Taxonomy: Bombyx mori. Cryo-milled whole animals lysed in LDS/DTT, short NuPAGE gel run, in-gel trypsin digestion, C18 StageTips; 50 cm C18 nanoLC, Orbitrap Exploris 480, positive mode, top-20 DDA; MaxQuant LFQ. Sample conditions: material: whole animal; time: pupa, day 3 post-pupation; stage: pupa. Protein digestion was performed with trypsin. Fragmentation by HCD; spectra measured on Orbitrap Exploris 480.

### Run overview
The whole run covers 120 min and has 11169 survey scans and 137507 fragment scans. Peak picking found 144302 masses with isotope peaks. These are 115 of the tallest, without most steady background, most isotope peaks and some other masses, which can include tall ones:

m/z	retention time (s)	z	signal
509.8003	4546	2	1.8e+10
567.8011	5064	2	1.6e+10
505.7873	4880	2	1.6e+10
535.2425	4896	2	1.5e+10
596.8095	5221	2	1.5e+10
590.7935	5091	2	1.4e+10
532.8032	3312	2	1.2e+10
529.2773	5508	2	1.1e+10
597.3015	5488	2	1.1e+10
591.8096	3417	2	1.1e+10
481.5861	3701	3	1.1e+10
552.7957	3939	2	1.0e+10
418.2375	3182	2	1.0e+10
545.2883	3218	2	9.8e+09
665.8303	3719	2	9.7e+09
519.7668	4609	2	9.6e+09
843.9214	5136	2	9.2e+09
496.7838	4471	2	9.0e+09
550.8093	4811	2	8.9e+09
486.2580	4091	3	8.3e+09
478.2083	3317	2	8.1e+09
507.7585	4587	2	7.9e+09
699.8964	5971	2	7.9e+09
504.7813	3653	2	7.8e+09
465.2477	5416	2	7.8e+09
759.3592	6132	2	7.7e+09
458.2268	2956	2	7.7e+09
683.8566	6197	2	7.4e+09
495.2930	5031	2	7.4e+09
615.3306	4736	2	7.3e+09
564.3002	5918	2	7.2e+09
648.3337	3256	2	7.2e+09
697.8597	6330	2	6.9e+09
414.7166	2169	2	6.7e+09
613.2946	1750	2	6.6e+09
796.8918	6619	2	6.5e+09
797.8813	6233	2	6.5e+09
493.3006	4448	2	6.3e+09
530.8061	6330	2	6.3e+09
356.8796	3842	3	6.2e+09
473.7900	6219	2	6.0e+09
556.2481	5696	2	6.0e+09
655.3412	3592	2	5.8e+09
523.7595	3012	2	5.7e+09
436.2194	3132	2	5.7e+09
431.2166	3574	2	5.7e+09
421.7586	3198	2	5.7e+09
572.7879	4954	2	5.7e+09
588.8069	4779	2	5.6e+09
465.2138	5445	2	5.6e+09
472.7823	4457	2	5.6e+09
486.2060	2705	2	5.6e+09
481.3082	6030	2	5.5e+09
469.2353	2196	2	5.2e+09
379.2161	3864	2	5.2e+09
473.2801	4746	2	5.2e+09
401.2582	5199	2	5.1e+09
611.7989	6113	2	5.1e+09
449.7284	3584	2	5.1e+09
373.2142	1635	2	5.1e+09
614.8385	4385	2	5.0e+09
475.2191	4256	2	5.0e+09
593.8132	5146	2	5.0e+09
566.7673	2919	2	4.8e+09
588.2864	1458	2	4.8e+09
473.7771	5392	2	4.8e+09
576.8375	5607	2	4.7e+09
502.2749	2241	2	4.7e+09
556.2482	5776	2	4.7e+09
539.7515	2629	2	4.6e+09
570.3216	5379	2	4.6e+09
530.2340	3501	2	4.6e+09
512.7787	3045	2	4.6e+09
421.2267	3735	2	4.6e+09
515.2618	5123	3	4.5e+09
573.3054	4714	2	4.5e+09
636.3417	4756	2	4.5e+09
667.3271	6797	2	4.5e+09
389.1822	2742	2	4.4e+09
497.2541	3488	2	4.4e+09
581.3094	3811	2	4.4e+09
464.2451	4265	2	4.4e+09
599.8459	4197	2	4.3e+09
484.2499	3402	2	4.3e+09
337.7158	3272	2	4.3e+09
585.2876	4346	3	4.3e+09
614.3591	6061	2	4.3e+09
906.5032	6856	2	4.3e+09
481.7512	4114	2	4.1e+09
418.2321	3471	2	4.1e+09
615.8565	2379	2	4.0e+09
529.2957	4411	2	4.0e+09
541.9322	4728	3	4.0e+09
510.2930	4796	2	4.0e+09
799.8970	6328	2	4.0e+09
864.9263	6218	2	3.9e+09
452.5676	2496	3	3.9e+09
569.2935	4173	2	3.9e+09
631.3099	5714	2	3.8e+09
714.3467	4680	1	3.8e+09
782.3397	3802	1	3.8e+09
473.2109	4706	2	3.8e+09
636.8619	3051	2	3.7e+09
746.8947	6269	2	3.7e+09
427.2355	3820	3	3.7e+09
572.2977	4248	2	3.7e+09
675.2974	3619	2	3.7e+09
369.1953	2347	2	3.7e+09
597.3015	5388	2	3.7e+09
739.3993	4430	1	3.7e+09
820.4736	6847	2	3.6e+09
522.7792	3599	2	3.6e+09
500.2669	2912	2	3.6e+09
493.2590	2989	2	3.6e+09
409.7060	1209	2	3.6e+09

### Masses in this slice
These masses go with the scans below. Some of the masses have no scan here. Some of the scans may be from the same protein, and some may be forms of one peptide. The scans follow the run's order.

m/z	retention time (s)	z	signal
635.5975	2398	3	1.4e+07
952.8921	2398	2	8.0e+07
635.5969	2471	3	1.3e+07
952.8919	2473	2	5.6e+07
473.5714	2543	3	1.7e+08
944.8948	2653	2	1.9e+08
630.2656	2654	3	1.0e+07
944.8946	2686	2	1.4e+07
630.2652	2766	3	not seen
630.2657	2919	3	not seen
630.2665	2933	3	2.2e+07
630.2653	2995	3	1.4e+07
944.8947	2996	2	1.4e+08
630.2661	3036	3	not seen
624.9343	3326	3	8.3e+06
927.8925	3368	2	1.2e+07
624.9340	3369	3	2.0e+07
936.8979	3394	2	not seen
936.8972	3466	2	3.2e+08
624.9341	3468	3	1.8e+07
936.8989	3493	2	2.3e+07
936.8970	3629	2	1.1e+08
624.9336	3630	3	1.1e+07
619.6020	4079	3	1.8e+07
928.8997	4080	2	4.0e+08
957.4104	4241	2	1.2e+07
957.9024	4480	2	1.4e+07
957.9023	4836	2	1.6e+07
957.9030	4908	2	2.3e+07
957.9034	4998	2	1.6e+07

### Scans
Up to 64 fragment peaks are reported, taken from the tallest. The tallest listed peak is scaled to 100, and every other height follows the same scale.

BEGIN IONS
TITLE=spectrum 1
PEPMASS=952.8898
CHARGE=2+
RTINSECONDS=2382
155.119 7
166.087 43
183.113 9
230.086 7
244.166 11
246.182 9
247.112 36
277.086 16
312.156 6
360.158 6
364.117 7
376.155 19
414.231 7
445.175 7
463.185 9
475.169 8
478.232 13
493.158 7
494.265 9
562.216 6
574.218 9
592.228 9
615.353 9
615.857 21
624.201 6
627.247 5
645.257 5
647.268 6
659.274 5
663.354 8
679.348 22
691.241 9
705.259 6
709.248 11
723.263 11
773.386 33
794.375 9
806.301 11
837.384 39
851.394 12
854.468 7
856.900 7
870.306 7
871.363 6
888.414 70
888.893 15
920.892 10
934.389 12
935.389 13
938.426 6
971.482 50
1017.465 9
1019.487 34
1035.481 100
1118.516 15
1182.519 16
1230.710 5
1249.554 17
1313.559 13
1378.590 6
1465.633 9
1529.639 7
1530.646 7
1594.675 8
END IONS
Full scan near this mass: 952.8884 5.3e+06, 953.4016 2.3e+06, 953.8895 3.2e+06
Putative IDs:
1. VM(ox)ESEMM(diox)PSGDGQTMVK | strong, 90%
Source protein: Sex-specific storage-protein 1 (SP1, P09179)
What each peak is: 183.113 = b2-CH4SO | 246.182 = y2 | 247.112 = b2 | 312.156 = b3-CH4SO | 364.117 = M(ox)ES internal | 376.155 = b3 | 445.175 = b4-H2O | 463.185 = b4 | 493.158 = M(ox)ESE internal | 574.218 = b5-H2O | 592.228 = b5 | 659.274 = b6-CH4SO | 663.354 = y6 | 705.259 = b6-H2O | 723.263 = b6 | 920.892 = precursor-CH4SO++ | 1019.487 = y10 | 1182.519 = y11 | 1313.559 = y12 | 1529.639 = y14 | 1530.646 = y14 isotope

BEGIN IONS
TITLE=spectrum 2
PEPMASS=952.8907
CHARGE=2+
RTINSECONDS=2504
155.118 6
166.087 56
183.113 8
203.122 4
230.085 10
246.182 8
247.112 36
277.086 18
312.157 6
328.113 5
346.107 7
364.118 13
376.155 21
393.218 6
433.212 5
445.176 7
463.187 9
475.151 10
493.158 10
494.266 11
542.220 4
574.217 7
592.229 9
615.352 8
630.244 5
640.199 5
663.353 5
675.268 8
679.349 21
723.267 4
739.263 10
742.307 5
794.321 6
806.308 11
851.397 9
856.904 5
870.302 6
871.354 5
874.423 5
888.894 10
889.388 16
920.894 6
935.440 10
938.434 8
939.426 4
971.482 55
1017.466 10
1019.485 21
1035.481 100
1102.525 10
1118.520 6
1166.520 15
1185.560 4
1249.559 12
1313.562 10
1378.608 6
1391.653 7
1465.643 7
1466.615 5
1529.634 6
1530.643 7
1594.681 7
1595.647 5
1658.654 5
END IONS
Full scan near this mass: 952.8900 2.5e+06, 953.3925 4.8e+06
The same precursor as scan 1, but 2 min later. Shared peaks include that scan's b4, b5, b6, y2, y6, y10, y12 and y14.
Putative IDs:
1. VM(ox)ESEMM(diox)PSGDGQTMVK | strong, 85%
2. VM(ox)ESEM(diox)MPSGDGQTMVK | very weak, 5%
Source protein: Sex-specific storage-protein 1 (SP1, P09179)
What each peak is under the best match: 183.113 = b2-CH4SO | 246.182 = y2 | 247.112 = b2 | 312.157 = b3-CH4SO | 346.107 = M(ox)ES-H2O internal | 364.118 = M(ox)ES internal | 376.155 = b3 | 445.176 = b4-H2O | 463.187 = b4 | 493.158 = M(ox)ESE internal | 542.220 = PSGDGQ internal | 574.217 = b5-H2O | 592.229 = b5 | 663.353 = y6 | 723.267 = b6 | 920.894 = precursor-CH4SO++ | 1019.485 = y10 | 1313.562 = y12 | 1529.634 = y14 | 1530.643 = y14 isotope

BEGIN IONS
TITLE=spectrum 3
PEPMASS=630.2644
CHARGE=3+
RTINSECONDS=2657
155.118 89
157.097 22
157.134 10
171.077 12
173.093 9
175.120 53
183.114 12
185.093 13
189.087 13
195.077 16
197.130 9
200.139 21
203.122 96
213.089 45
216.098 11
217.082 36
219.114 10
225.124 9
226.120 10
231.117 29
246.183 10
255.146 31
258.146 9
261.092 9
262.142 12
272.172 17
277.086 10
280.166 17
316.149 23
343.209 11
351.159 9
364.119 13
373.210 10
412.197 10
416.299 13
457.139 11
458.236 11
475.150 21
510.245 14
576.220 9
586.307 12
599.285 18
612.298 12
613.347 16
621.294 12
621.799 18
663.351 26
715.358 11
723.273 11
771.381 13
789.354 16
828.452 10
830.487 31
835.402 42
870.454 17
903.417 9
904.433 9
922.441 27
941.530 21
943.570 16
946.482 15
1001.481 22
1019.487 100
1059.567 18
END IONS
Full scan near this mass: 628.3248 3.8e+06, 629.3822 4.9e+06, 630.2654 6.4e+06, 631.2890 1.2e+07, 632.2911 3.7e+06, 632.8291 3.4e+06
Against scan 1, this peptide measures about 15.99 Da lighter. Recurring here: scan 1's b6, y2, y6 and y10. Moved by the same mass: scan 1's b2 to 231.117.
Putative IDs:
1. VMESEM(ox)M(ox)PSGDGQTMVK | strong, 85%
2. another sequence or form | very weak, 15%
Source protein: Sex-specific storage-protein 1 (SP1, P09179)
What each peak is: 203.122 = a2 | 231.117 = b2 | 246.183 = y2 | 364.119 = SEM(ox) internal | 510.245 = y10++ | 663.351 = y6 | 723.273 = b6 | 835.402 = y8 | 922.441 = y9 | 1001.481 = y10-H2O | 1019.487 = y10

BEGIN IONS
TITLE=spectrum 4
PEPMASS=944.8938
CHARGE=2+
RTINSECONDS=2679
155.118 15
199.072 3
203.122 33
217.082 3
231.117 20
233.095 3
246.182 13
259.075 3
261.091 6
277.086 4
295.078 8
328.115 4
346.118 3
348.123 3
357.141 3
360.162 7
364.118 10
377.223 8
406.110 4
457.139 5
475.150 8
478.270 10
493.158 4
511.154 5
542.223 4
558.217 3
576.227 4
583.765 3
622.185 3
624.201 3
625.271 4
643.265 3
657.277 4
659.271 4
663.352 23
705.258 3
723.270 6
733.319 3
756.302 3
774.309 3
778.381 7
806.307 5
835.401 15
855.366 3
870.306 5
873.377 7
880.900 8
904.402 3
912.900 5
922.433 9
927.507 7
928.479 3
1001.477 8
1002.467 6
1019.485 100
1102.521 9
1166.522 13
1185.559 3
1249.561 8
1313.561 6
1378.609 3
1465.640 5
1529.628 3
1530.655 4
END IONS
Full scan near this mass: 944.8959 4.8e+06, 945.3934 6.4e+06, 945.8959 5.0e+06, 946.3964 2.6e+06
Same neutral mass as scan 3, at another charge and at about the same time. Shared peaks include that scan's b2, b6, y2, y6, y8, y9 and y10.
Putative IDs:
1. VMESEM(ox)M(ox)PSGDGQTMVK | very strong, 99%
Source protein: Sex-specific storage-protein 1 (SP1, P09179)
What each peak is: 199.072 = ES-H2O internal | 203.122 = a2 | 217.082 = ES internal | 231.117 = b2 | 233.095 = TM internal | 246.182 = y2 | 259.075 = EM(ox)-H2O internal | 261.091 = ME internal | 277.086 = EM(ox) internal | 295.078 = M(ox)M(ox) internal | 348.123 = MES internal | 357.141 = PSGD internal | 360.162 = b3 | 364.118 = SEM(ox) internal | 377.223 = y3 | 478.270 = y4 | 493.158 = ESEM(ox) internal | 511.154 = SEM(ox)M(ox) internal | 542.223 = PSGDGQ internal | 583.765 = y11++ | 657.277 = y12++ | 659.271 = b6-CH4SO | 663.352 = y6 | 705.258 = b6-H2O | 723.270 = b6 | 778.381 = y7 | 806.307 = b7-CH4SO | 835.401 = y8 | 870.306 = b7 | 912.900 = precursor-CH4SO++ | 922.433 = y9 | 1001.477 = y10-H2O | 1002.467 = y10-NH3 | 1019.485 = y10 | 1102.521 = y11-CH4SO | 1166.522 = y11 | 1249.561 = y12-CH4SO | 1313.561 = y12 | 1378.609 = y13-CH4SO | 1465.640 = y14-CH4SO | 1529.628 = y14

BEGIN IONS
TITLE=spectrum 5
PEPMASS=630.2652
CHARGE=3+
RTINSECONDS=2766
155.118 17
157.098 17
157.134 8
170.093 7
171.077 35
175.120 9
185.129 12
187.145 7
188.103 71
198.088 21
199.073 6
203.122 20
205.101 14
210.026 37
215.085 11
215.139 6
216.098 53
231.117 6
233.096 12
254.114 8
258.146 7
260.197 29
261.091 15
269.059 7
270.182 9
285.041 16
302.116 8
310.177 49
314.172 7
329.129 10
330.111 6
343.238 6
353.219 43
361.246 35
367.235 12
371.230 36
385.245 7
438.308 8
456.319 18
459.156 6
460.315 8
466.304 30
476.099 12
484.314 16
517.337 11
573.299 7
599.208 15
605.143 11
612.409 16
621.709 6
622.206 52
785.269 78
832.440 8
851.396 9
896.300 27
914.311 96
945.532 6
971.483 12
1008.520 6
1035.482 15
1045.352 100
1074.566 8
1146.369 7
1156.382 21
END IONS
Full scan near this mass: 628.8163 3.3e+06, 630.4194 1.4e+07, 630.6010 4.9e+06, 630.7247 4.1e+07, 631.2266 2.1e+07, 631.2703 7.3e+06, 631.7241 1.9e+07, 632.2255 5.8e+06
Putative IDs:
1. VMESEMM(ox)PSGDGQTM(ox)VK | very weak, 30%
2. VMESEM(ox)MPSGDGQTM(ox)VK | very weak, 25%
3. another sequence or form | weak, 45%
Source protein: Sex-specific storage-protein 1 (SP1, P09179), if the peptide is right
What each peak is under the best match: 203.122 = a2 | 231.117 = b2 | 851.396 = y8 | 971.483 = y10-CH4SO | 1035.482 = y10

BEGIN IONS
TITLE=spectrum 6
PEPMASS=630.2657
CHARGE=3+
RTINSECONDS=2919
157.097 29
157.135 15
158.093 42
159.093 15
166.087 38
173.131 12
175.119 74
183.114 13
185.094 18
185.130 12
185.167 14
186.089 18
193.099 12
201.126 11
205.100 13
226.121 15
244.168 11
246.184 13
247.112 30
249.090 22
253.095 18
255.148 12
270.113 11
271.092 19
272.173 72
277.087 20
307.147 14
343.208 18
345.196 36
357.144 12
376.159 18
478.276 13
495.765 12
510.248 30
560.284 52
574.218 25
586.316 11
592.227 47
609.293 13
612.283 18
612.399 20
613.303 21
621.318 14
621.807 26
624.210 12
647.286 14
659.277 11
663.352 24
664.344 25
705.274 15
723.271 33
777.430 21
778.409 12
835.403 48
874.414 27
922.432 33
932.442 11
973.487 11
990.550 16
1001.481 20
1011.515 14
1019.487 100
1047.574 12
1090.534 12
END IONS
The same neutral mass as scan 4, in a different charge state, but 4 min later. A modification may sit on another residue here, which would move the fragments between the two sites. Shared peaks include that scan's b6, y2, y4, y6, y8, y9 and y10.
Putative IDs:
1. VM(ox)ESEMM(ox)PSGDGQTMVK | strong, 95%
Source protein: Sex-specific storage-protein 1 (SP1, P09179)
What each peak is: 183.114 = b2-CH4SO | 246.184 = y2 | 247.112 = b2 | 357.144 = PSGD internal | 376.159 = b3 | 478.276 = y4 | 510.248 = y10++ | 574.218 = b5-H2O | 592.227 = b5 | 659.277 = b6-CH4SO | 663.352 = y6 | 723.271 = b6 | 835.403 = y8 | 922.432 = y9 | 1001.481 = y10-H2O | 1019.487 = y10

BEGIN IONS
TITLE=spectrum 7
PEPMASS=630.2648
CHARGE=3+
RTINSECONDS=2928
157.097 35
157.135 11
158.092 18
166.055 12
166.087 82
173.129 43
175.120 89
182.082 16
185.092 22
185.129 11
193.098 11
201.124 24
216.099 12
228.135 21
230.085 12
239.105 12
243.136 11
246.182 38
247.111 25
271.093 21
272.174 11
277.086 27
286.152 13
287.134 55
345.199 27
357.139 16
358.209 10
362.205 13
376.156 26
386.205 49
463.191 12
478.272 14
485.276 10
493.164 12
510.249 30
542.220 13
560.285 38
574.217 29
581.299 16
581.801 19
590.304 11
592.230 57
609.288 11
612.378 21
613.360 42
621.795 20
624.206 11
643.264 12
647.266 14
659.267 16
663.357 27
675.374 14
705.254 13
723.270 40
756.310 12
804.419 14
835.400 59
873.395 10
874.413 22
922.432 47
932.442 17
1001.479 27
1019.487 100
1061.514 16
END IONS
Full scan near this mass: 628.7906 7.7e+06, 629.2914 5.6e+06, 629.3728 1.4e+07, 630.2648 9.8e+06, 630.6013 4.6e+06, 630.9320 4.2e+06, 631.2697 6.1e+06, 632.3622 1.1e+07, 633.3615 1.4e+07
Same neutral mass as scan 4, at another charge, but 4 min later. A modification may sit on another residue here, which would move the fragments between the two sites. The peaks in common include that scan's b6, y2, y4, y6, y8, y9 and y10.
Putative IDs:
1. VM(ox)ESEMM(ox)PSGDGQTMVK | strong, 95%
Source protein: Sex-specific storage-protein 1 (SP1, P09179)
What each peak is: 246.182 = y2 | 247.111 = b2 | 287.134 = GQT internal | 357.139 = PSGD internal | 376.156 = b3 | 463.191 = b4 | 478.272 = y4 | 493.164 = M(ox)ESE internal | 510.249 = y10++ | 542.220 = PSGDGQ internal | 574.217 = b5-H2O | 592.230 = b5 | 663.357 = y6 | 705.254 = b6-H2O | 723.270 = b6 | 835.400 = y8 | 922.432 = y9 | 1001.479 = y10-H2O | 1019.487 = y10

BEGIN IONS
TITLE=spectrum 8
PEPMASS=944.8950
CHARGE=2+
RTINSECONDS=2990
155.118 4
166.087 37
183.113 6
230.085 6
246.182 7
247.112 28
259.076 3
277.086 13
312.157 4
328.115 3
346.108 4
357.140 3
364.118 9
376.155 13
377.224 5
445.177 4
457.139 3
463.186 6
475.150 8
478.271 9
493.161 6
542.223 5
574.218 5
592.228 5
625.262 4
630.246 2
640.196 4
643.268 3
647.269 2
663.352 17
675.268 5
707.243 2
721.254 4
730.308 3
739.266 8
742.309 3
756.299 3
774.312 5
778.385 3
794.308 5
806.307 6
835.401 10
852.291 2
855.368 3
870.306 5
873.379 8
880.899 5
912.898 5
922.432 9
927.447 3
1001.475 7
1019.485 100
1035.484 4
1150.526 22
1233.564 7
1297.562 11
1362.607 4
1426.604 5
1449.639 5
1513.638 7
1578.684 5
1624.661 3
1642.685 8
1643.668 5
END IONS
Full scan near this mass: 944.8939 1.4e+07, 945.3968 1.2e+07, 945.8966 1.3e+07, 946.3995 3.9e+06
The same neutral mass as scan 6, in a different charge state. A modification may sit on another residue here, which would move the fragments between the two sites. Recurring here: that scan's b3, b5, y2, y4, y6, y8, y9 and y10.
Putative IDs:
1. VM(ox)ESEM(ox)MPSGDGQTMVK | very strong, 99%
Source protein: Sex-specific storage-protein 1 (SP1, P09179)
What each peak is: 183.113 = b2-CH4SO | 246.182 = y2 | 247.112 = b2 | 259.076 = M(ox)E-H2O internal | 277.086 = M(ox)E internal | 312.157 = b3-CH4SO | 346.108 = M(ox)ES-H2O internal | 357.140 = PSGD internal | 364.118 = M(ox)ES internal | 376.155 = b3 | 377.224 = y3 | 445.177 = b4-H2O | 463.186 = b4 | 478.271 = y4 | 493.161 = M(ox)ESE internal | 542.223 = PSGDGQ internal | 574.218 = b5-H2O | 592.228 = b5 | 663.352 = y6 | 675.268 = b6-CH4SO | 721.254 = b6-H2O | 739.266 = b6 | 778.385 = y7 | 806.307 = b7-CH4SO | 835.401 = y8 | 852.291 = b7-H2O | 870.306 = b7 | 912.898 = precursor-CH4SO++ | 922.432 = y9 | 1001.475 = y10-H2O | 1019.485 = y10 | 1150.526 = y11 | 1233.564 = y12-CH4SO | 1297.562 = y12 | 1362.607 = y13-CH4SO | 1426.604 = y13 | 1449.639 = y14-CH4SO | 1513.638 = y14 | 1578.684 = y15-CH4SO | 1624.661 = y15-H2O | 1642.685 = y15

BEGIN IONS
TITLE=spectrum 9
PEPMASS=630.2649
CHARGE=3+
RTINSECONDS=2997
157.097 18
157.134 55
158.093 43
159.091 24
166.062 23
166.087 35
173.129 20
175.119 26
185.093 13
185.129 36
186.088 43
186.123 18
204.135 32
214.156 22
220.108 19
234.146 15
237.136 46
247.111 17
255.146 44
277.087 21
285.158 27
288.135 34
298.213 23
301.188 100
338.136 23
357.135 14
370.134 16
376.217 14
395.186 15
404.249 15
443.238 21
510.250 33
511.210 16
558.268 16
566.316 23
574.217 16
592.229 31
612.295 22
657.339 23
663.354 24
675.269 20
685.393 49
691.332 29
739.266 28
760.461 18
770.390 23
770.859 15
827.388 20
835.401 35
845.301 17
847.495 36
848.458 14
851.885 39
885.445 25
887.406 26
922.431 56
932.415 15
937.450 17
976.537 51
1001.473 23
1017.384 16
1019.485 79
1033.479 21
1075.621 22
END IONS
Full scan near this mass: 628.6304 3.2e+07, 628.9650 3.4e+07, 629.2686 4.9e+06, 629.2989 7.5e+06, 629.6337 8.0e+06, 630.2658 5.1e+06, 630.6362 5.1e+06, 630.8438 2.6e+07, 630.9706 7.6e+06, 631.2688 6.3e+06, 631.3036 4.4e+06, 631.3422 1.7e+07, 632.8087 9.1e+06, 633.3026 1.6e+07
The same neutral mass as scan 4, in a different charge state, but 5 min later. A modification may sit on another residue here, which would move the fragments between the two sites. The peaks in common include scan 4's y6, y8, y9 and y10.
Putative IDs:
1. VM(ox)ESEM(ox)MPSGDGQTMVK | strong, 85%
2. VM(ox)ESEMM(ox)PSGDGQTMVK | very weak, 5%
Source protein: Sex-specific storage-protein 1 (SP1, P09179)
What each peak is under the best match: 247.111 = b2 | 510.250 = y10++ | 574.217 = b5-H2O | 592.229 = b5 | 663.354 = y6 | 675.269 = b6-CH4SO | 739.266 = b6 | 835.401 = y8 | 922.431 = y9 | 1001.473 = y10-H2O | 1019.485 = y10

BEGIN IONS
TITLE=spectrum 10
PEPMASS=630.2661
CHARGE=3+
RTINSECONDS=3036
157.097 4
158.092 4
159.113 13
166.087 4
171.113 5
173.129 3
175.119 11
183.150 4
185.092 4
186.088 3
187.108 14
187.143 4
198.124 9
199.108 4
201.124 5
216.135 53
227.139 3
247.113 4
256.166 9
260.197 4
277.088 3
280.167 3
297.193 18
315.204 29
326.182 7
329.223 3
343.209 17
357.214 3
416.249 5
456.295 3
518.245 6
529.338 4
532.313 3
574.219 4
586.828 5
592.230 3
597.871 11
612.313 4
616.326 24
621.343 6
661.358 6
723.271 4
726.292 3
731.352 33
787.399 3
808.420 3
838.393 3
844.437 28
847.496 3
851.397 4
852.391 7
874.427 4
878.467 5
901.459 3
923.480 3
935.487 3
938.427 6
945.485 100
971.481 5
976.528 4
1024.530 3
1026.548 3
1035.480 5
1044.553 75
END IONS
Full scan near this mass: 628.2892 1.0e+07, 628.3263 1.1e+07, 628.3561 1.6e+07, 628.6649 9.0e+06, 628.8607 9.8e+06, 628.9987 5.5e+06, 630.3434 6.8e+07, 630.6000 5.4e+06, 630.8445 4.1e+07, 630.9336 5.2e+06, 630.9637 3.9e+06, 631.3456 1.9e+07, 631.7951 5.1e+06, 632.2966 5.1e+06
Same precursor as scan 6, but 2 min later. A modification may sit on another residue here, which would move the fragments between the two sites. Recurring here: that scan's b2, b5 and b6.
Putative IDs:
1. VM(ox)ESEMMPSGDGQTM(ox)VK | strong, 90%
Source protein: Sex-specific storage-protein 1 (SP1, P09179)
What each peak is: 247.113 = b2 | 518.245 = y10++ | 574.219 = b5-H2O | 592.230 = b5 | 723.271 = b6 | 787.399 = y8-CH4SO | 851.397 = y8 | 874.427 = y9-CH4SO | 938.427 = y9 | 971.481 = y10-CH4SO | 1035.480 = y10
Probably co-isolated: SKVTLDC(cam)IPAR, charge 2, m/z 630.34; its peaks: 175.119 = y1 | 216.135 = b2 | 315.204 = b3 | 343.209 = y3 | 416.249 = b4 | 456.295 = y4 | 529.338 = b5 | 616.326 = y5 | 731.352 = y6 | 844.437 = y7 | 945.485 = y8 | 1044.553 = y9

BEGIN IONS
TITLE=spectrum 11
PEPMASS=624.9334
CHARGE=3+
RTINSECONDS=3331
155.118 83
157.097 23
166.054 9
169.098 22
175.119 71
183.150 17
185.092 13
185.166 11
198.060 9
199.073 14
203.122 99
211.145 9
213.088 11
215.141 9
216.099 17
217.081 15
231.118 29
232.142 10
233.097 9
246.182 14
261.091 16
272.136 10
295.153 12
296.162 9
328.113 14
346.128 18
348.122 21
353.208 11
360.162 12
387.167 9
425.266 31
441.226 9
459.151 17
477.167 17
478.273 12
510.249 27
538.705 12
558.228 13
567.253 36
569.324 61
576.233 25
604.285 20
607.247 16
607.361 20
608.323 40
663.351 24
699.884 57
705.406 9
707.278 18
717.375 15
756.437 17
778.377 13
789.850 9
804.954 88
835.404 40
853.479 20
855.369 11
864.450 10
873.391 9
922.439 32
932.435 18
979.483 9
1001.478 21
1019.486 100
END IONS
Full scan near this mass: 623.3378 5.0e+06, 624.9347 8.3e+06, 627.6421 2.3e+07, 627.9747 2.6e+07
Relative to scan 3, this peptide measures about 15.99 Da lighter. Recurring here: that scan's b2, y2, y6, y8, y9, y10 and y10++. Shifted by that mass: scan 3's b6 to 707.278.
Putative IDs:
1. VMESEMM(ox)PSGDGQTMVK | strong, 95%
Source protein: Sex-specific storage-protein 1 (SP1, P09179)
What each peak is: 203.122 = a2 | 231.118 = b2 | 246.182 = y2 | 295.153 = y5-NH3++ | 346.128 = ESE internal | 348.122 = MES internal | 360.162 = b3 | 477.167 = MESE internal | 478.273 = y4 | 510.249 = y10++ | 558.228 = b5-H2O | 576.233 = b5 | 663.351 = y6 | 707.278 = b6 | 778.377 = y7 | 835.404 = y8 | 922.439 = y9 | 1001.478 = y10-H2O | 1019.486 = y10

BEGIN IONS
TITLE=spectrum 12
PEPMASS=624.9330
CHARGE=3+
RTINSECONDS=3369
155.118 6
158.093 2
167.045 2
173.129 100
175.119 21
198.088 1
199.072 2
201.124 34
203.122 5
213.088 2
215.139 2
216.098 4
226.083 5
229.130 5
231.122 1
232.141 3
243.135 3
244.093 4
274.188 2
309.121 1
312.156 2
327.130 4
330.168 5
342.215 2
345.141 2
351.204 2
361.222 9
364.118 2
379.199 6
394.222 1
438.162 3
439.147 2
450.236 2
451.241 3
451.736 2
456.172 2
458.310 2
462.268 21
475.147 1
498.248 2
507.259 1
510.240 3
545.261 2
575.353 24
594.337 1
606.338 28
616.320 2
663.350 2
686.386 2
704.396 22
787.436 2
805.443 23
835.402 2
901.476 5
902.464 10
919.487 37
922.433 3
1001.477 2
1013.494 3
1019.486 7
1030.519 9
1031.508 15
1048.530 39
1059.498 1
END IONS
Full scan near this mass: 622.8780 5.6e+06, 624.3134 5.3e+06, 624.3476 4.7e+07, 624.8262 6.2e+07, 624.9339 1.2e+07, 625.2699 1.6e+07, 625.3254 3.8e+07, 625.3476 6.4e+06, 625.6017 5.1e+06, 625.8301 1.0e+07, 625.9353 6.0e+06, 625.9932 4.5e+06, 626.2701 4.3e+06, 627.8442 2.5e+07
Putative IDs:
1. VMESEM(ox)MPSGDGQTMVK | weak, 40%
2. VMESEMM(ox)PSGDGQTMVK | weak, 40%
3. another sequence or form | very weak, 20%
Source protein: Sex-specific storage-protein 1 (SP1, P09179)
What each peak is under the best match: 203.122 = a2 | 231.122 = y4-NH3++ | 510.240 = y10++ | 606.338 = y5 | 663.350 = y6 | 835.402 = y8 | 922.433 = y9 | 1001.477 = y10-H2O | 1019.486 = y10

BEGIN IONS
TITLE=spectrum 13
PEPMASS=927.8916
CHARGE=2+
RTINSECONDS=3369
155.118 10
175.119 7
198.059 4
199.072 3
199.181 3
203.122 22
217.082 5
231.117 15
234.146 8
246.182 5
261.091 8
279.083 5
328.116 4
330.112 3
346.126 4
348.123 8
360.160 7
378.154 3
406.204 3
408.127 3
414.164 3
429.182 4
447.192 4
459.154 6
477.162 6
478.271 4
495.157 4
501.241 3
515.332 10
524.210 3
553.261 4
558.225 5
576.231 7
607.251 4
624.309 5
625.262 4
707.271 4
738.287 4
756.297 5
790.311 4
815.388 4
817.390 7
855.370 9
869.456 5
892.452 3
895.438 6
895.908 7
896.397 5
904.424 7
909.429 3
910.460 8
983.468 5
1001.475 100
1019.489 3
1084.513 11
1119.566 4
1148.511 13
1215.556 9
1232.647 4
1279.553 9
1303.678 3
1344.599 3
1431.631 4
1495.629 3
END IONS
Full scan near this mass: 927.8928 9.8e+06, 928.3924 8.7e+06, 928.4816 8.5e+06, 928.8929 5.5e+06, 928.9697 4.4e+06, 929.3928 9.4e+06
Compared with scan 11, this peptide measures about 18.01 Da lighter. Shared peaks include scan 11's b2, b3, b5, b6, y2 and y4. Moved by the same mass, divided by the ion's charge: scan 11's y8 to 817.390, y9 to 904.424, y10 to 1001.475, y10++ to 501.241.
Putative IDs:
1. VMESEMM(ox)PSGD(-h2o)GQTMVK | moderate, 80%
2. another sequence or form | very weak, 20%
Source protein: Sex-specific storage-protein 1 (SP1, P09179), if the peptide is right
What each peak is: 199.072 = ES-H2O internal | 203.122 = a2 | 217.082 = ES internal | 231.117 = b2 | 246.182 = y2 | 261.091 = ME internal | 279.083 = MM(ox) internal | 328.116 = ESE-H2O internal | 330.112 = MES-H2O internal | 346.126 = ESE internal | 348.123 = MES internal | 360.160 = b3 | 408.127 = EMM(ox) internal | 429.182 = b4-H2O | 447.192 = b4 | 478.271 = y4 | 495.157 = SEMM(ox) internal | 501.241 = y10++ | 524.210 = PSGD(-h2o)GQ internal | 558.225 = b5-H2O | 576.231 = b5 | 707.271 = b6 | 790.311 = b7-CH4SO | 817.390 = y8 | 904.424 = y9 | 983.468 = y10-H2O | 1001.475 = y10 | 1084.513 = y11-CH4SO | 1148.511 = y11 | 1215.556 = y12-CH4SO | 1279.553 = y12 | 1344.599 = y13-CH4SO | 1431.631 = y14-CH4SO | 1495.629 = y14

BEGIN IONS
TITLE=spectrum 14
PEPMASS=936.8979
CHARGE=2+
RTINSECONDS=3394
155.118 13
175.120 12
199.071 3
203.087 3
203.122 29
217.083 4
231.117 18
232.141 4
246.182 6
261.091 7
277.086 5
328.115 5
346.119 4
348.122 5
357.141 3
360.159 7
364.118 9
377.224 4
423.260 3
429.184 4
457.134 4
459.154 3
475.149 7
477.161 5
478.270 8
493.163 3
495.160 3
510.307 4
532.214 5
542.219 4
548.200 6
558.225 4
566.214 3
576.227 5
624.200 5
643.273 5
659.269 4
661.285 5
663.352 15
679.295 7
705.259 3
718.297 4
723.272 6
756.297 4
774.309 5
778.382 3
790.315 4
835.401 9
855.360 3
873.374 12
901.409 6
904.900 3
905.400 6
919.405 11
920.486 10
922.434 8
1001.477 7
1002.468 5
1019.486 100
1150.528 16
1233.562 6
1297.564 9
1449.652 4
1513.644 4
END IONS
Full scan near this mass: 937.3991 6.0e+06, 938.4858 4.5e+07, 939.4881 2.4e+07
Same neutral mass as scan 11, at another charge. A modification may sit on another residue here, which would move the fragments between the two sites. Shared peaks include that scan's b3, y2, y4, y6, y7, y8, y9 and y10.
Putative IDs:
1. VMESEM(ox)MPSGDGQTMVK | very strong, 99%
Source protein: Sex-specific storage-protein 1 (SP1, P09179)
What each peak is: 199.071 = ES-H2O internal | 203.122 = a2 | 217.083 = ES internal | 231.117 = b2 | 246.182 = y2 | 261.091 = ME internal | 277.086 = EM(ox) internal | 348.122 = MES internal | 357.141 = PSGD internal | 360.159 = b3 | 364.118 = SEM(ox) internal | 377.224 = y3 | 429.184 = b4-H2O | 478.270 = y4 | 493.163 = ESEM(ox) internal | 495.160 = SEM(ox)M internal | 542.219 = PSGDGQ internal | 558.225 = b5-H2O | 659.269 = b6-CH4SO | 663.352 = y6 | 705.259 = b6-H2O | 723.272 = b6 | 778.382 = y7 | 790.315 = b7-CH4SO | 835.401 = y8 | 904.900 = precursor-CH4SO++ | 905.400 = y9-NH3 | 922.434 = y9 | 1001.477 = y10-H2O | 1002.468 = y10-NH3 | 1019.486 = y10 | 1150.528 = y11 | 1233.562 = y12-CH4SO | 1297.564 = y12 | 1513.644 = y14

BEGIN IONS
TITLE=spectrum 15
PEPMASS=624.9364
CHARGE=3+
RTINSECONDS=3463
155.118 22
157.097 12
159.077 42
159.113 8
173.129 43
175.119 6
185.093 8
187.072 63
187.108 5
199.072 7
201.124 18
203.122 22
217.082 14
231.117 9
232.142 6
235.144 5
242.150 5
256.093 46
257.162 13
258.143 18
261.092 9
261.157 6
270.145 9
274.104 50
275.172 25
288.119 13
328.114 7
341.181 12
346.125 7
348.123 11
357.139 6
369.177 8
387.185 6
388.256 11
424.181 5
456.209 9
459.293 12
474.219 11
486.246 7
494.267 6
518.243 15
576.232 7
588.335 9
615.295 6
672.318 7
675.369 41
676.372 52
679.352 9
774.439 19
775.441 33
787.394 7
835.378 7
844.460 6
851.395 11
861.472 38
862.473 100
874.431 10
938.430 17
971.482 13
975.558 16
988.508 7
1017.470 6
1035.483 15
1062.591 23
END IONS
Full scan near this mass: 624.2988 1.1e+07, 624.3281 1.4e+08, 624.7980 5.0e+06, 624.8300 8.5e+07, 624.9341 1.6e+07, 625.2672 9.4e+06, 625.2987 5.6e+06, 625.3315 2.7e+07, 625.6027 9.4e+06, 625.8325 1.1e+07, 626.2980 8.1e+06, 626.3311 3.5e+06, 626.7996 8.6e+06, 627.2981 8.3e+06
Relative to scan 10, this peptide measures about 15.99 Da lighter. The peaks in common include scan 10's y8, y9, y10 and y10++. Shifted by that mass: scan 10's b2 to 231.117, b5 to 576.232.
Putative IDs:
1. VMESEMMPSGDGQTM(ox)VK | strong, 90%
Source protein: Sex-specific storage-protein 1 (SP1, P09179)
What each peak is: 203.122 = a2 | 231.117 = b2 | 486.246 = y10-CH4SO++ | 494.267 = y4 | 518.243 = y10++ | 576.232 = b5 | 679.352 = y6 | 787.394 = y8-CH4SO | 851.395 = y8 | 874.431 = y9-CH4SO | 938.430 = y9 | 971.482 = y10-CH4SO | 1017.470 = y10-H2O | 1035.483 = y10

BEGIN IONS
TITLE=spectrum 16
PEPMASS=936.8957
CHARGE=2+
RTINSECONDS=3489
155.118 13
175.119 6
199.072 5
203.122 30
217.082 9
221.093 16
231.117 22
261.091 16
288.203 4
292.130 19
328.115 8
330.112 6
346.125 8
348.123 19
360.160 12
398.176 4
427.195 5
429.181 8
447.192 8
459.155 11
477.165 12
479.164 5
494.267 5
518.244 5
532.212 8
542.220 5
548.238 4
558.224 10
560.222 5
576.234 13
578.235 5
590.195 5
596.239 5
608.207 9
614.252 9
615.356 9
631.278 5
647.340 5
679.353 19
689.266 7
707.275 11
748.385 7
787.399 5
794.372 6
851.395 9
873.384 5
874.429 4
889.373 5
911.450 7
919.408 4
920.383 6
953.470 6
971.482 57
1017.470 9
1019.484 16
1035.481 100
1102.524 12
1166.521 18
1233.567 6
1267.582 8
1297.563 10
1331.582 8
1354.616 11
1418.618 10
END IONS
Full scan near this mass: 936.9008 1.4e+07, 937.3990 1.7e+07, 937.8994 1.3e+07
Putative IDs: none found

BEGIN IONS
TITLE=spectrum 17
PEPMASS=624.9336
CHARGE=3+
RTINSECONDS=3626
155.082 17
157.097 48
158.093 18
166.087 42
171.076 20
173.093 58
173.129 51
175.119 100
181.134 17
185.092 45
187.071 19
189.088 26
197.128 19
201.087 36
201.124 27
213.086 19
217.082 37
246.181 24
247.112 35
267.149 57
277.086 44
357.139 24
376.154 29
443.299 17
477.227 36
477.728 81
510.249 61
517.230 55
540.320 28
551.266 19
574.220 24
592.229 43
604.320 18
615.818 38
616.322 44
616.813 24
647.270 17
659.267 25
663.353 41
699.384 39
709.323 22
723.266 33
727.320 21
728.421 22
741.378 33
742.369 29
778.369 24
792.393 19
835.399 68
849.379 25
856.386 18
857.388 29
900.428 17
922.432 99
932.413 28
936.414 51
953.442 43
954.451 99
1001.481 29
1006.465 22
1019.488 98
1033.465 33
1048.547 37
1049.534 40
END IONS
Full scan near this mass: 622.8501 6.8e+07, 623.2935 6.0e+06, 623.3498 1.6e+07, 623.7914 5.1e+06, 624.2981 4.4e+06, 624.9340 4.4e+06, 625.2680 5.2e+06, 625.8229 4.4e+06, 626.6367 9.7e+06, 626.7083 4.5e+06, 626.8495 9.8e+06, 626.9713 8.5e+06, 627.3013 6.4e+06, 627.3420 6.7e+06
The same precursor as scan 11, but 5 min later. A modification may sit on another residue here, which would move the fragments between the two sites. Shared peaks include that scan's y2, y6, y8, y9, y10 and y10++.
Putative IDs:
1. VM(ox)ESEMMPSGDGQTMVK | very strong, 99%
Source protein: Sex-specific storage-protein 1 (SP1, P09179)
What each peak is: 246.181 = y2 | 247.112 = b2 | 357.139 = PSGD internal | 376.154 = b3 | 510.249 = y10++ | 574.220 = b5-H2O | 592.229 = b5 | 663.353 = y6 | 723.266 = b6 | 835.399 = y8 | 922.432 = y9 | 1001.481 = y10-H2O | 1019.488 = y10

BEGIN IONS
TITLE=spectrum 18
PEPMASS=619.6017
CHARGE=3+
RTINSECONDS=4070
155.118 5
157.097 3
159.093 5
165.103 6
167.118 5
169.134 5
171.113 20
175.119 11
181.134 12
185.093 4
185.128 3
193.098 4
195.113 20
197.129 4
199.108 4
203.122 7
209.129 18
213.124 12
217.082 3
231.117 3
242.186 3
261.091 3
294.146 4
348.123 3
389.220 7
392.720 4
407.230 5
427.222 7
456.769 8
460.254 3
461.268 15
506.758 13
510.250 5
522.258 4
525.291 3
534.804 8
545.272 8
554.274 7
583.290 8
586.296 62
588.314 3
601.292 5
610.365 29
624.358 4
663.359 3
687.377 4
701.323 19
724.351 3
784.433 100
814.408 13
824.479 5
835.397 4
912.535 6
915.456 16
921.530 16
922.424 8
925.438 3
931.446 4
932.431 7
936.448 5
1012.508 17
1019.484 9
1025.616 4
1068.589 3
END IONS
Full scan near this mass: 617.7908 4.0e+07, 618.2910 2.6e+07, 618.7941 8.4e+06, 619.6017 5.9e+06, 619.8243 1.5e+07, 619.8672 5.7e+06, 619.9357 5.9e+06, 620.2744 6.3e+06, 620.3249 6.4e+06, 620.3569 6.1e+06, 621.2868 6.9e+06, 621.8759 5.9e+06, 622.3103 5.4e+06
Relative to scan 11, the neutral mass is about 16.00 Da lighter. Recurring here: scan 11's b2, y6, y8, y9, y10 and y10++.
Putative IDs:
1. VMESEMMPSGDGQTMVK | strong, 90%
Source protein: Sex-specific storage-protein 1 (SP1, P09179)
What each peak is: 203.122 = a2 | 231.117 = b2 | 460.254 = y4-H2O | 510.250 = y10++ | 588.314 = y5-H2O | 663.359 = y6 | 835.397 = y8 | 922.424 = y9 | 1019.484 = y10

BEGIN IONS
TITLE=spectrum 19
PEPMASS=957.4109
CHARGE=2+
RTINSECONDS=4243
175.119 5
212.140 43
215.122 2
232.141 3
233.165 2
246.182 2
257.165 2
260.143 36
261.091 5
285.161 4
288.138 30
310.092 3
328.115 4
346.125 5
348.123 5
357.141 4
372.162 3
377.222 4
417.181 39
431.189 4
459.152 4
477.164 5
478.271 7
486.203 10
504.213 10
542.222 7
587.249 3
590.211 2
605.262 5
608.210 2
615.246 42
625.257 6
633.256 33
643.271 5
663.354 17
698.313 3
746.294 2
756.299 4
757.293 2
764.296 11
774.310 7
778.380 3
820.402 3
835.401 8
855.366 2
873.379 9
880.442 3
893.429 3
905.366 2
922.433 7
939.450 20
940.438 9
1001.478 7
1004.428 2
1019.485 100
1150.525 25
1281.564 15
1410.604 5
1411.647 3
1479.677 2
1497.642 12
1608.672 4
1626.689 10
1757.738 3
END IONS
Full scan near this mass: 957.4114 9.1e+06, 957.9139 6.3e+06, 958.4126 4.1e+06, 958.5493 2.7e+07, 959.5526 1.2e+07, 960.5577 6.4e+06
Against scan 18, this peptide measures about 57.02 Da heavier. Shared peaks include that scan's y6, y8, y9 and y10. Moved by the same mass: scan 18's b2 to 288.138.
Putative IDs:
1. (cam)-VMESEMMPSGDGQTMVK | strong, 85%
2. another sequence or form | very weak, 15%
Source protein: Sex-specific storage-protein 1 (SP1, P09179)
What each peak is: 246.182 = y2 | 260.143 = a2 | 261.091 = ME internal | 288.138 = b2 | 328.115 = ESE-H2O internal | 346.125 = ESE internal | 348.123 = MES internal | 357.141 = PSGD internal | 377.222 = y3 | 417.181 = b3 | 477.164 = MESE internal | 478.271 = y4 | 486.203 = b4-H2O | 504.213 = b4 | 542.222 = PSGDGQ internal | 605.262 = a5 | 615.246 = b5-H2O | 633.256 = b5 | 663.354 = y6 | 746.294 = b6-H2O | 764.296 = b6 | 778.380 = y7 | 835.401 = y8 | 922.433 = y9 | 1001.478 = y10-H2O | 1019.485 = y10 | 1150.525 = y11 | 1281.564 = y12 | 1410.604 = y13 | 1497.642 = y14 | 1608.672 = y15-H2O | 1626.689 = y15 | 1757.738 = y16

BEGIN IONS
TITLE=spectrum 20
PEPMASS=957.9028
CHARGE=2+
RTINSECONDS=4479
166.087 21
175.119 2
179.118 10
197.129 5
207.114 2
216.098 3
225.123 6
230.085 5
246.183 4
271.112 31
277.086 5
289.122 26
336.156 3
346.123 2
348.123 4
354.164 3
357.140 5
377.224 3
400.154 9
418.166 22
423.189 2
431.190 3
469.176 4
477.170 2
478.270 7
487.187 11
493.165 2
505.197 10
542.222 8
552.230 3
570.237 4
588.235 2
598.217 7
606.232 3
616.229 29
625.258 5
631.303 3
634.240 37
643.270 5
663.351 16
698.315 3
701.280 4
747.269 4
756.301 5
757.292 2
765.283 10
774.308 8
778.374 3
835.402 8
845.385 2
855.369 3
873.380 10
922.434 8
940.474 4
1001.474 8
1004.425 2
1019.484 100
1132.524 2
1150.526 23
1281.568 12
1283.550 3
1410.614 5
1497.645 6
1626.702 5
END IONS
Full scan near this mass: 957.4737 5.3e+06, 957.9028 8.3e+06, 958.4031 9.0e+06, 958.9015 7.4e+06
Against scan 8, the neutral mass is about 26.02 Da heavier. Recurring here: that scan's y3, y4, y6, y7, y8, y9, y10 and y11. Shifted by that mass: scan 8's b6 to 765.283.
Putative IDs:
1. (ac)-VM(ox)ESEMMPSGDGQTMVK | strong, 90%
Source protein: Sex-specific storage-protein 1 (SP1, P09179)
What each peak is: 225.123 = b2-CH4SO | 246.183 = y2 | 271.112 = b2-H2O | 277.086 = M(ox)E internal | 289.122 = b2 | 346.123 = ESE internal | 348.123 = SEM internal | 354.164 = b3-CH4SO | 357.140 = PSGD internal | 377.224 = y3 | 400.154 = b3-H2O | 418.166 = b3 | 477.170 = ESEM internal | 478.270 = y4 | 487.187 = b4-H2O | 493.165 = M(ox)ESE internal | 505.197 = b4 | 542.222 = PSGDGQ internal | 616.229 = b5-H2O | 634.240 = b5 | 663.351 = y6 | 701.280 = b6-CH4SO | 747.269 = b6-H2O | 765.283 = b6 | 778.374 = y7 | 835.402 = y8 | 922.434 = y9 | 1001.474 = y10-H2O | 1019.484 = y10 | 1132.524 = y11-H2O | 1150.526 = y11 | 1281.568 = y12 | 1410.614 = y13 | 1497.645 = y14

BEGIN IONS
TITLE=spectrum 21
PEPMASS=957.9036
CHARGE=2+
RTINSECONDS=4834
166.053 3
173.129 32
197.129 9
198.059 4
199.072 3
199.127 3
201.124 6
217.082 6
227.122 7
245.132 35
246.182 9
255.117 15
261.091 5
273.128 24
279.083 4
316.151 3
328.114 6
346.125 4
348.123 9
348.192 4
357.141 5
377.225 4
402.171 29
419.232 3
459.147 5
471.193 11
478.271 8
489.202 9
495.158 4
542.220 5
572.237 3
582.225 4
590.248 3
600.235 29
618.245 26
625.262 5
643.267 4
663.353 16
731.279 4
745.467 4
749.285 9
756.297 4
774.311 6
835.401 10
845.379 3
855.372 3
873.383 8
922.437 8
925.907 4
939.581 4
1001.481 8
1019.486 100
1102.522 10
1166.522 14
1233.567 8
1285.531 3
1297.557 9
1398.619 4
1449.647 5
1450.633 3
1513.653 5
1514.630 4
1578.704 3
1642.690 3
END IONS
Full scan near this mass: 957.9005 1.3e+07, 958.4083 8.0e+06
Same precursor as scan 20, but 6 min later. A modification may sit on another residue here, which would move the fragments between the two sites. The peaks in common include scan 20's y2, y3, y4, y6, y8, y9 and y10.
Putative IDs:
1. (ac)-VMESEMM(ox)PSGDGQTMVK | strong, 85%
2. another sequence or form | very weak, 15%
Source protein: Sex-specific storage-protein 1 (SP1, P09179)
What each peak is: 199.072 = ES-H2O internal | 217.082 = ES internal | 245.132 = a2 | 246.182 = y2 | 255.117 = b2-H2O | 261.091 = ME internal | 273.128 = b2 | 279.083 = MM(ox) internal | 328.114 = ESE-H2O internal | 346.125 = ESE internal | 348.123 = MES internal | 357.141 = PSGD internal | 377.225 = y3 | 402.171 = b3 | 471.193 = b4-H2O | 478.271 = y4 | 489.202 = b4 | 495.158 = SEMM(ox) internal | 542.220 = PSGDGQ internal | 590.248 = a5 | 600.235 = b5-H2O | 618.245 = b5 | 663.353 = y6 | 731.279 = b6-H2O | 749.285 = b6 | 835.401 = y8 | 922.437 = y9 | 925.907 = precursor-CH4SO++ | 1001.481 = y10-H2O | 1019.486 = y10 | 1102.522 = y11-CH4SO | 1166.522 = y11 | 1233.567 = y12-CH4SO | 1297.557 = y12 | 1449.647 = y14-CH4SO | 1642.690 = y15

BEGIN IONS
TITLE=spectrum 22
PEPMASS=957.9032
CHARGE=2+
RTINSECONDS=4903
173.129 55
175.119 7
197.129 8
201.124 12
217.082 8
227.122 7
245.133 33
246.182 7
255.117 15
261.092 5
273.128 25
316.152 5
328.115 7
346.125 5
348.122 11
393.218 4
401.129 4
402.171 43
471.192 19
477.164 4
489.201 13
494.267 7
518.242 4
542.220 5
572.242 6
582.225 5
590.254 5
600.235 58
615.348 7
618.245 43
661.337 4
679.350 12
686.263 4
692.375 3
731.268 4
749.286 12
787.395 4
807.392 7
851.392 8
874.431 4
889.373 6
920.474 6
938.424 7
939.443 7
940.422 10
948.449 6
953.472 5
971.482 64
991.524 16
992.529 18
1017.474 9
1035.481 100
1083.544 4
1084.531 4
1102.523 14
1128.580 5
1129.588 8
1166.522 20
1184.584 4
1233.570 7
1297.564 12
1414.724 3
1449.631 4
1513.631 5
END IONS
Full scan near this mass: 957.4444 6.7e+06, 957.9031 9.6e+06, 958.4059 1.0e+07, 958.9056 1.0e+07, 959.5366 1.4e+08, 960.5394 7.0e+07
The same precursor as scan 21. A modification may sit on another residue here, which would move the fragments between the two sites. The peaks in common include that scan's b2, b3, b4, b5, b6, y2, y11 and y12.
Putative IDs:
1. (ac)-VMESEMMPSGDGQTM(ox)VK | strong, 90%
Source protein: Sex-specific storage-protein 1 (SP1, P09179)
What each peak is: 217.082 = ES internal | 245.133 = a2 | 246.182 = y2 | 255.117 = b2-H2O | 261.092 = ME internal | 273.128 = b2 | 328.115 = ESE-H2O internal | 346.125 = ESE internal | 348.122 = MES internal | 393.218 = y3 | 402.171 = b3 | 471.192 = b4-H2O | 477.164 = MESE internal | 489.201 = b4 | 494.267 = y4 | 518.242 = y10++ | 542.220 = PSGDGQ internal | 590.254 = a5 | 600.235 = b5-H2O | 615.348 = y6-CH4SO | 618.245 = b5 | 661.337 = y6-H2O | 679.350 = y6 | 749.286 = b6 | 787.395 = y8-CH4SO | 851.392 = y8 | 874.431 = y9-CH4SO | 938.424 = y9 | 971.482 = y10-CH4SO | 1017.474 = y10-H2O | 1035.481 = y10 | 1102.523 = y11-CH4SO | 1166.522 = y11 | 1233.570 = y12-CH4SO | 1297.564 = y12 | 1449.631 = y14-CH4SO | 1513.631 = y14

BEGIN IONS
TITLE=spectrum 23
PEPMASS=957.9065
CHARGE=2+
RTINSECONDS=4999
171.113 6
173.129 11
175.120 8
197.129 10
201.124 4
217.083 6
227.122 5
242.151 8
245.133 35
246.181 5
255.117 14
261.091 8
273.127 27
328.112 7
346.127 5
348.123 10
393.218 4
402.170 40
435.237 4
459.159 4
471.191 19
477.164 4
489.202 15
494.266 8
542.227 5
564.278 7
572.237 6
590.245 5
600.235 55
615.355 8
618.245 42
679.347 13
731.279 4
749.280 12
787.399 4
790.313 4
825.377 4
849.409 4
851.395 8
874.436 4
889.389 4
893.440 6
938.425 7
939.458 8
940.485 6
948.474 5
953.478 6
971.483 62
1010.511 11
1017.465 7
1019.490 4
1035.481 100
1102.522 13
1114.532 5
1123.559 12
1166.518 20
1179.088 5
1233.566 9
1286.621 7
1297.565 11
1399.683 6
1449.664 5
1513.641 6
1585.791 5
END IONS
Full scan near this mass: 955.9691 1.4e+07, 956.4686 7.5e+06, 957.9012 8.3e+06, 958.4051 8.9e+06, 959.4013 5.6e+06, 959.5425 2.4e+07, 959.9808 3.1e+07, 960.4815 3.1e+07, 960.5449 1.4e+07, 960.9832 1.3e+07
Same precursor as scan 21, but 3 min later. A modification may sit on another residue here, which would move the fragments between the two sites. Shared peaks include that scan's b2, b3, b4, b5, b6, y2, y11 and y12.
Putative IDs:
1. (ac)-VMESEMMPSGDGQTM(ox)VK | strong, 90%
Source protein: Sex-specific storage-protein 1 (SP1, P09179)
What each peak is: 217.083 = ES internal | 245.133 = a2 | 246.181 = y2 | 255.117 = b2-H2O | 261.091 = ME internal | 273.127 = b2 | 328.112 = ESE-H2O internal | 346.127 = ESE internal | 348.123 = MES internal | 393.218 = y3 | 402.170 = b3 | 471.191 = b4-H2O | 477.164 = MESE internal | 489.202 = b4 | 494.266 = y4 | 600.235 = b5-H2O | 618.245 = b5 | 679.347 = y6 | 731.279 = b6-H2O | 749.280 = b6 | 787.399 = y8-CH4SO | 851.395 = y8 | 938.425 = y9 | 971.483 = y10-CH4SO | 1017.465 = y10-H2O | 1035.481 = y10 | 1102.522 = y11-CH4SO | 1166.518 = y11 | 1233.566 = y12-CH4SO | 1297.565 = y12 | 1513.641 = y14

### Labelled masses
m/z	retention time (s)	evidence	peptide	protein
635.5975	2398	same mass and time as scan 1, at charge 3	VM(ox)ESEMM(diox)PSGDGQTMVK	SP1
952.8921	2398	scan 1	VM(ox)ESEMM(diox)PSGDGQTMVK	SP1
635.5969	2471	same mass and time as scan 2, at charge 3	VM(ox)ESEMM(diox)PSGDGQTMVK (site uncertain)	SP1
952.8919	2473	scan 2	VM(ox)ESEMM(diox)PSGDGQTMVK (site uncertain)	SP1
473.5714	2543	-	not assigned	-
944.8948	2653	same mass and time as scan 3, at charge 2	VMESEM(ox)M(ox)PSGDGQTMVK	SP1
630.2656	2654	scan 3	VMESEM(ox)M(ox)PSGDGQTMVK	SP1
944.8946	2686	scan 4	VMESEM(ox)M(ox)PSGDGQTMVK	SP1
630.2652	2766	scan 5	VMESEMM(ox)PSGDGQTM(ox)VK (only a guess)	SP1, if the peptide is right
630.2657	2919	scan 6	VM(ox)ESEMM(ox)PSGDGQTMVK	SP1
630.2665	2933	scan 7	VM(ox)ESEMM(ox)PSGDGQTMVK	SP1
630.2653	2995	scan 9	VM(ox)ESEM(ox)MPSGDGQTMVK (site uncertain)	SP1
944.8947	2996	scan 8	VM(ox)ESEM(ox)MPSGDGQTMVK	SP1
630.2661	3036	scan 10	VM(ox)ESEMMPSGDGQTM(ox)VK	SP1
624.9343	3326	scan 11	VMESEMM(ox)PSGDGQTMVK	SP1
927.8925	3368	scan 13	VMESEMM(ox)PSGD(-h2o)GQTMVK (uncertain)	SP1, if the peptide is right
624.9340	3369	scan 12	VMESEM(ox)MPSGDGQTMVK (site uncertain)	SP1
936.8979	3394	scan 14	VMESEM(ox)MPSGDGQTMVK	SP1
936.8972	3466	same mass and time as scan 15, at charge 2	VMESEMMPSGDGQTM(ox)VK	SP1
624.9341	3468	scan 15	VMESEMMPSGDGQTM(ox)VK	SP1
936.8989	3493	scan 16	not assigned	-
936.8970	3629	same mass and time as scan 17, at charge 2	VM(ox)ESEMMPSGDGQTMVK	SP1
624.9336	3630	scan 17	VM(ox)ESEMMPSGDGQTMVK	SP1
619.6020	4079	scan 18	VMESEMMPSGDGQTMVK	SP1
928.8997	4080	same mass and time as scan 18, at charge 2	VMESEMMPSGDGQTMVK	SP1
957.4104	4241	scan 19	(cam)-VMESEMMPSGDGQTMVK	SP1
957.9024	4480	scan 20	(ac)-VM(ox)ESEMMPSGDGQTMVK	SP1
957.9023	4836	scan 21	(ac)-VMESEMM(ox)PSGDGQTMVK	SP1
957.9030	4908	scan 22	(ac)-VMESEMMPSGDGQTM(ox)VK	SP1
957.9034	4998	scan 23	(ac)-VMESEMMPSGDGQTM(ox)VK	SP1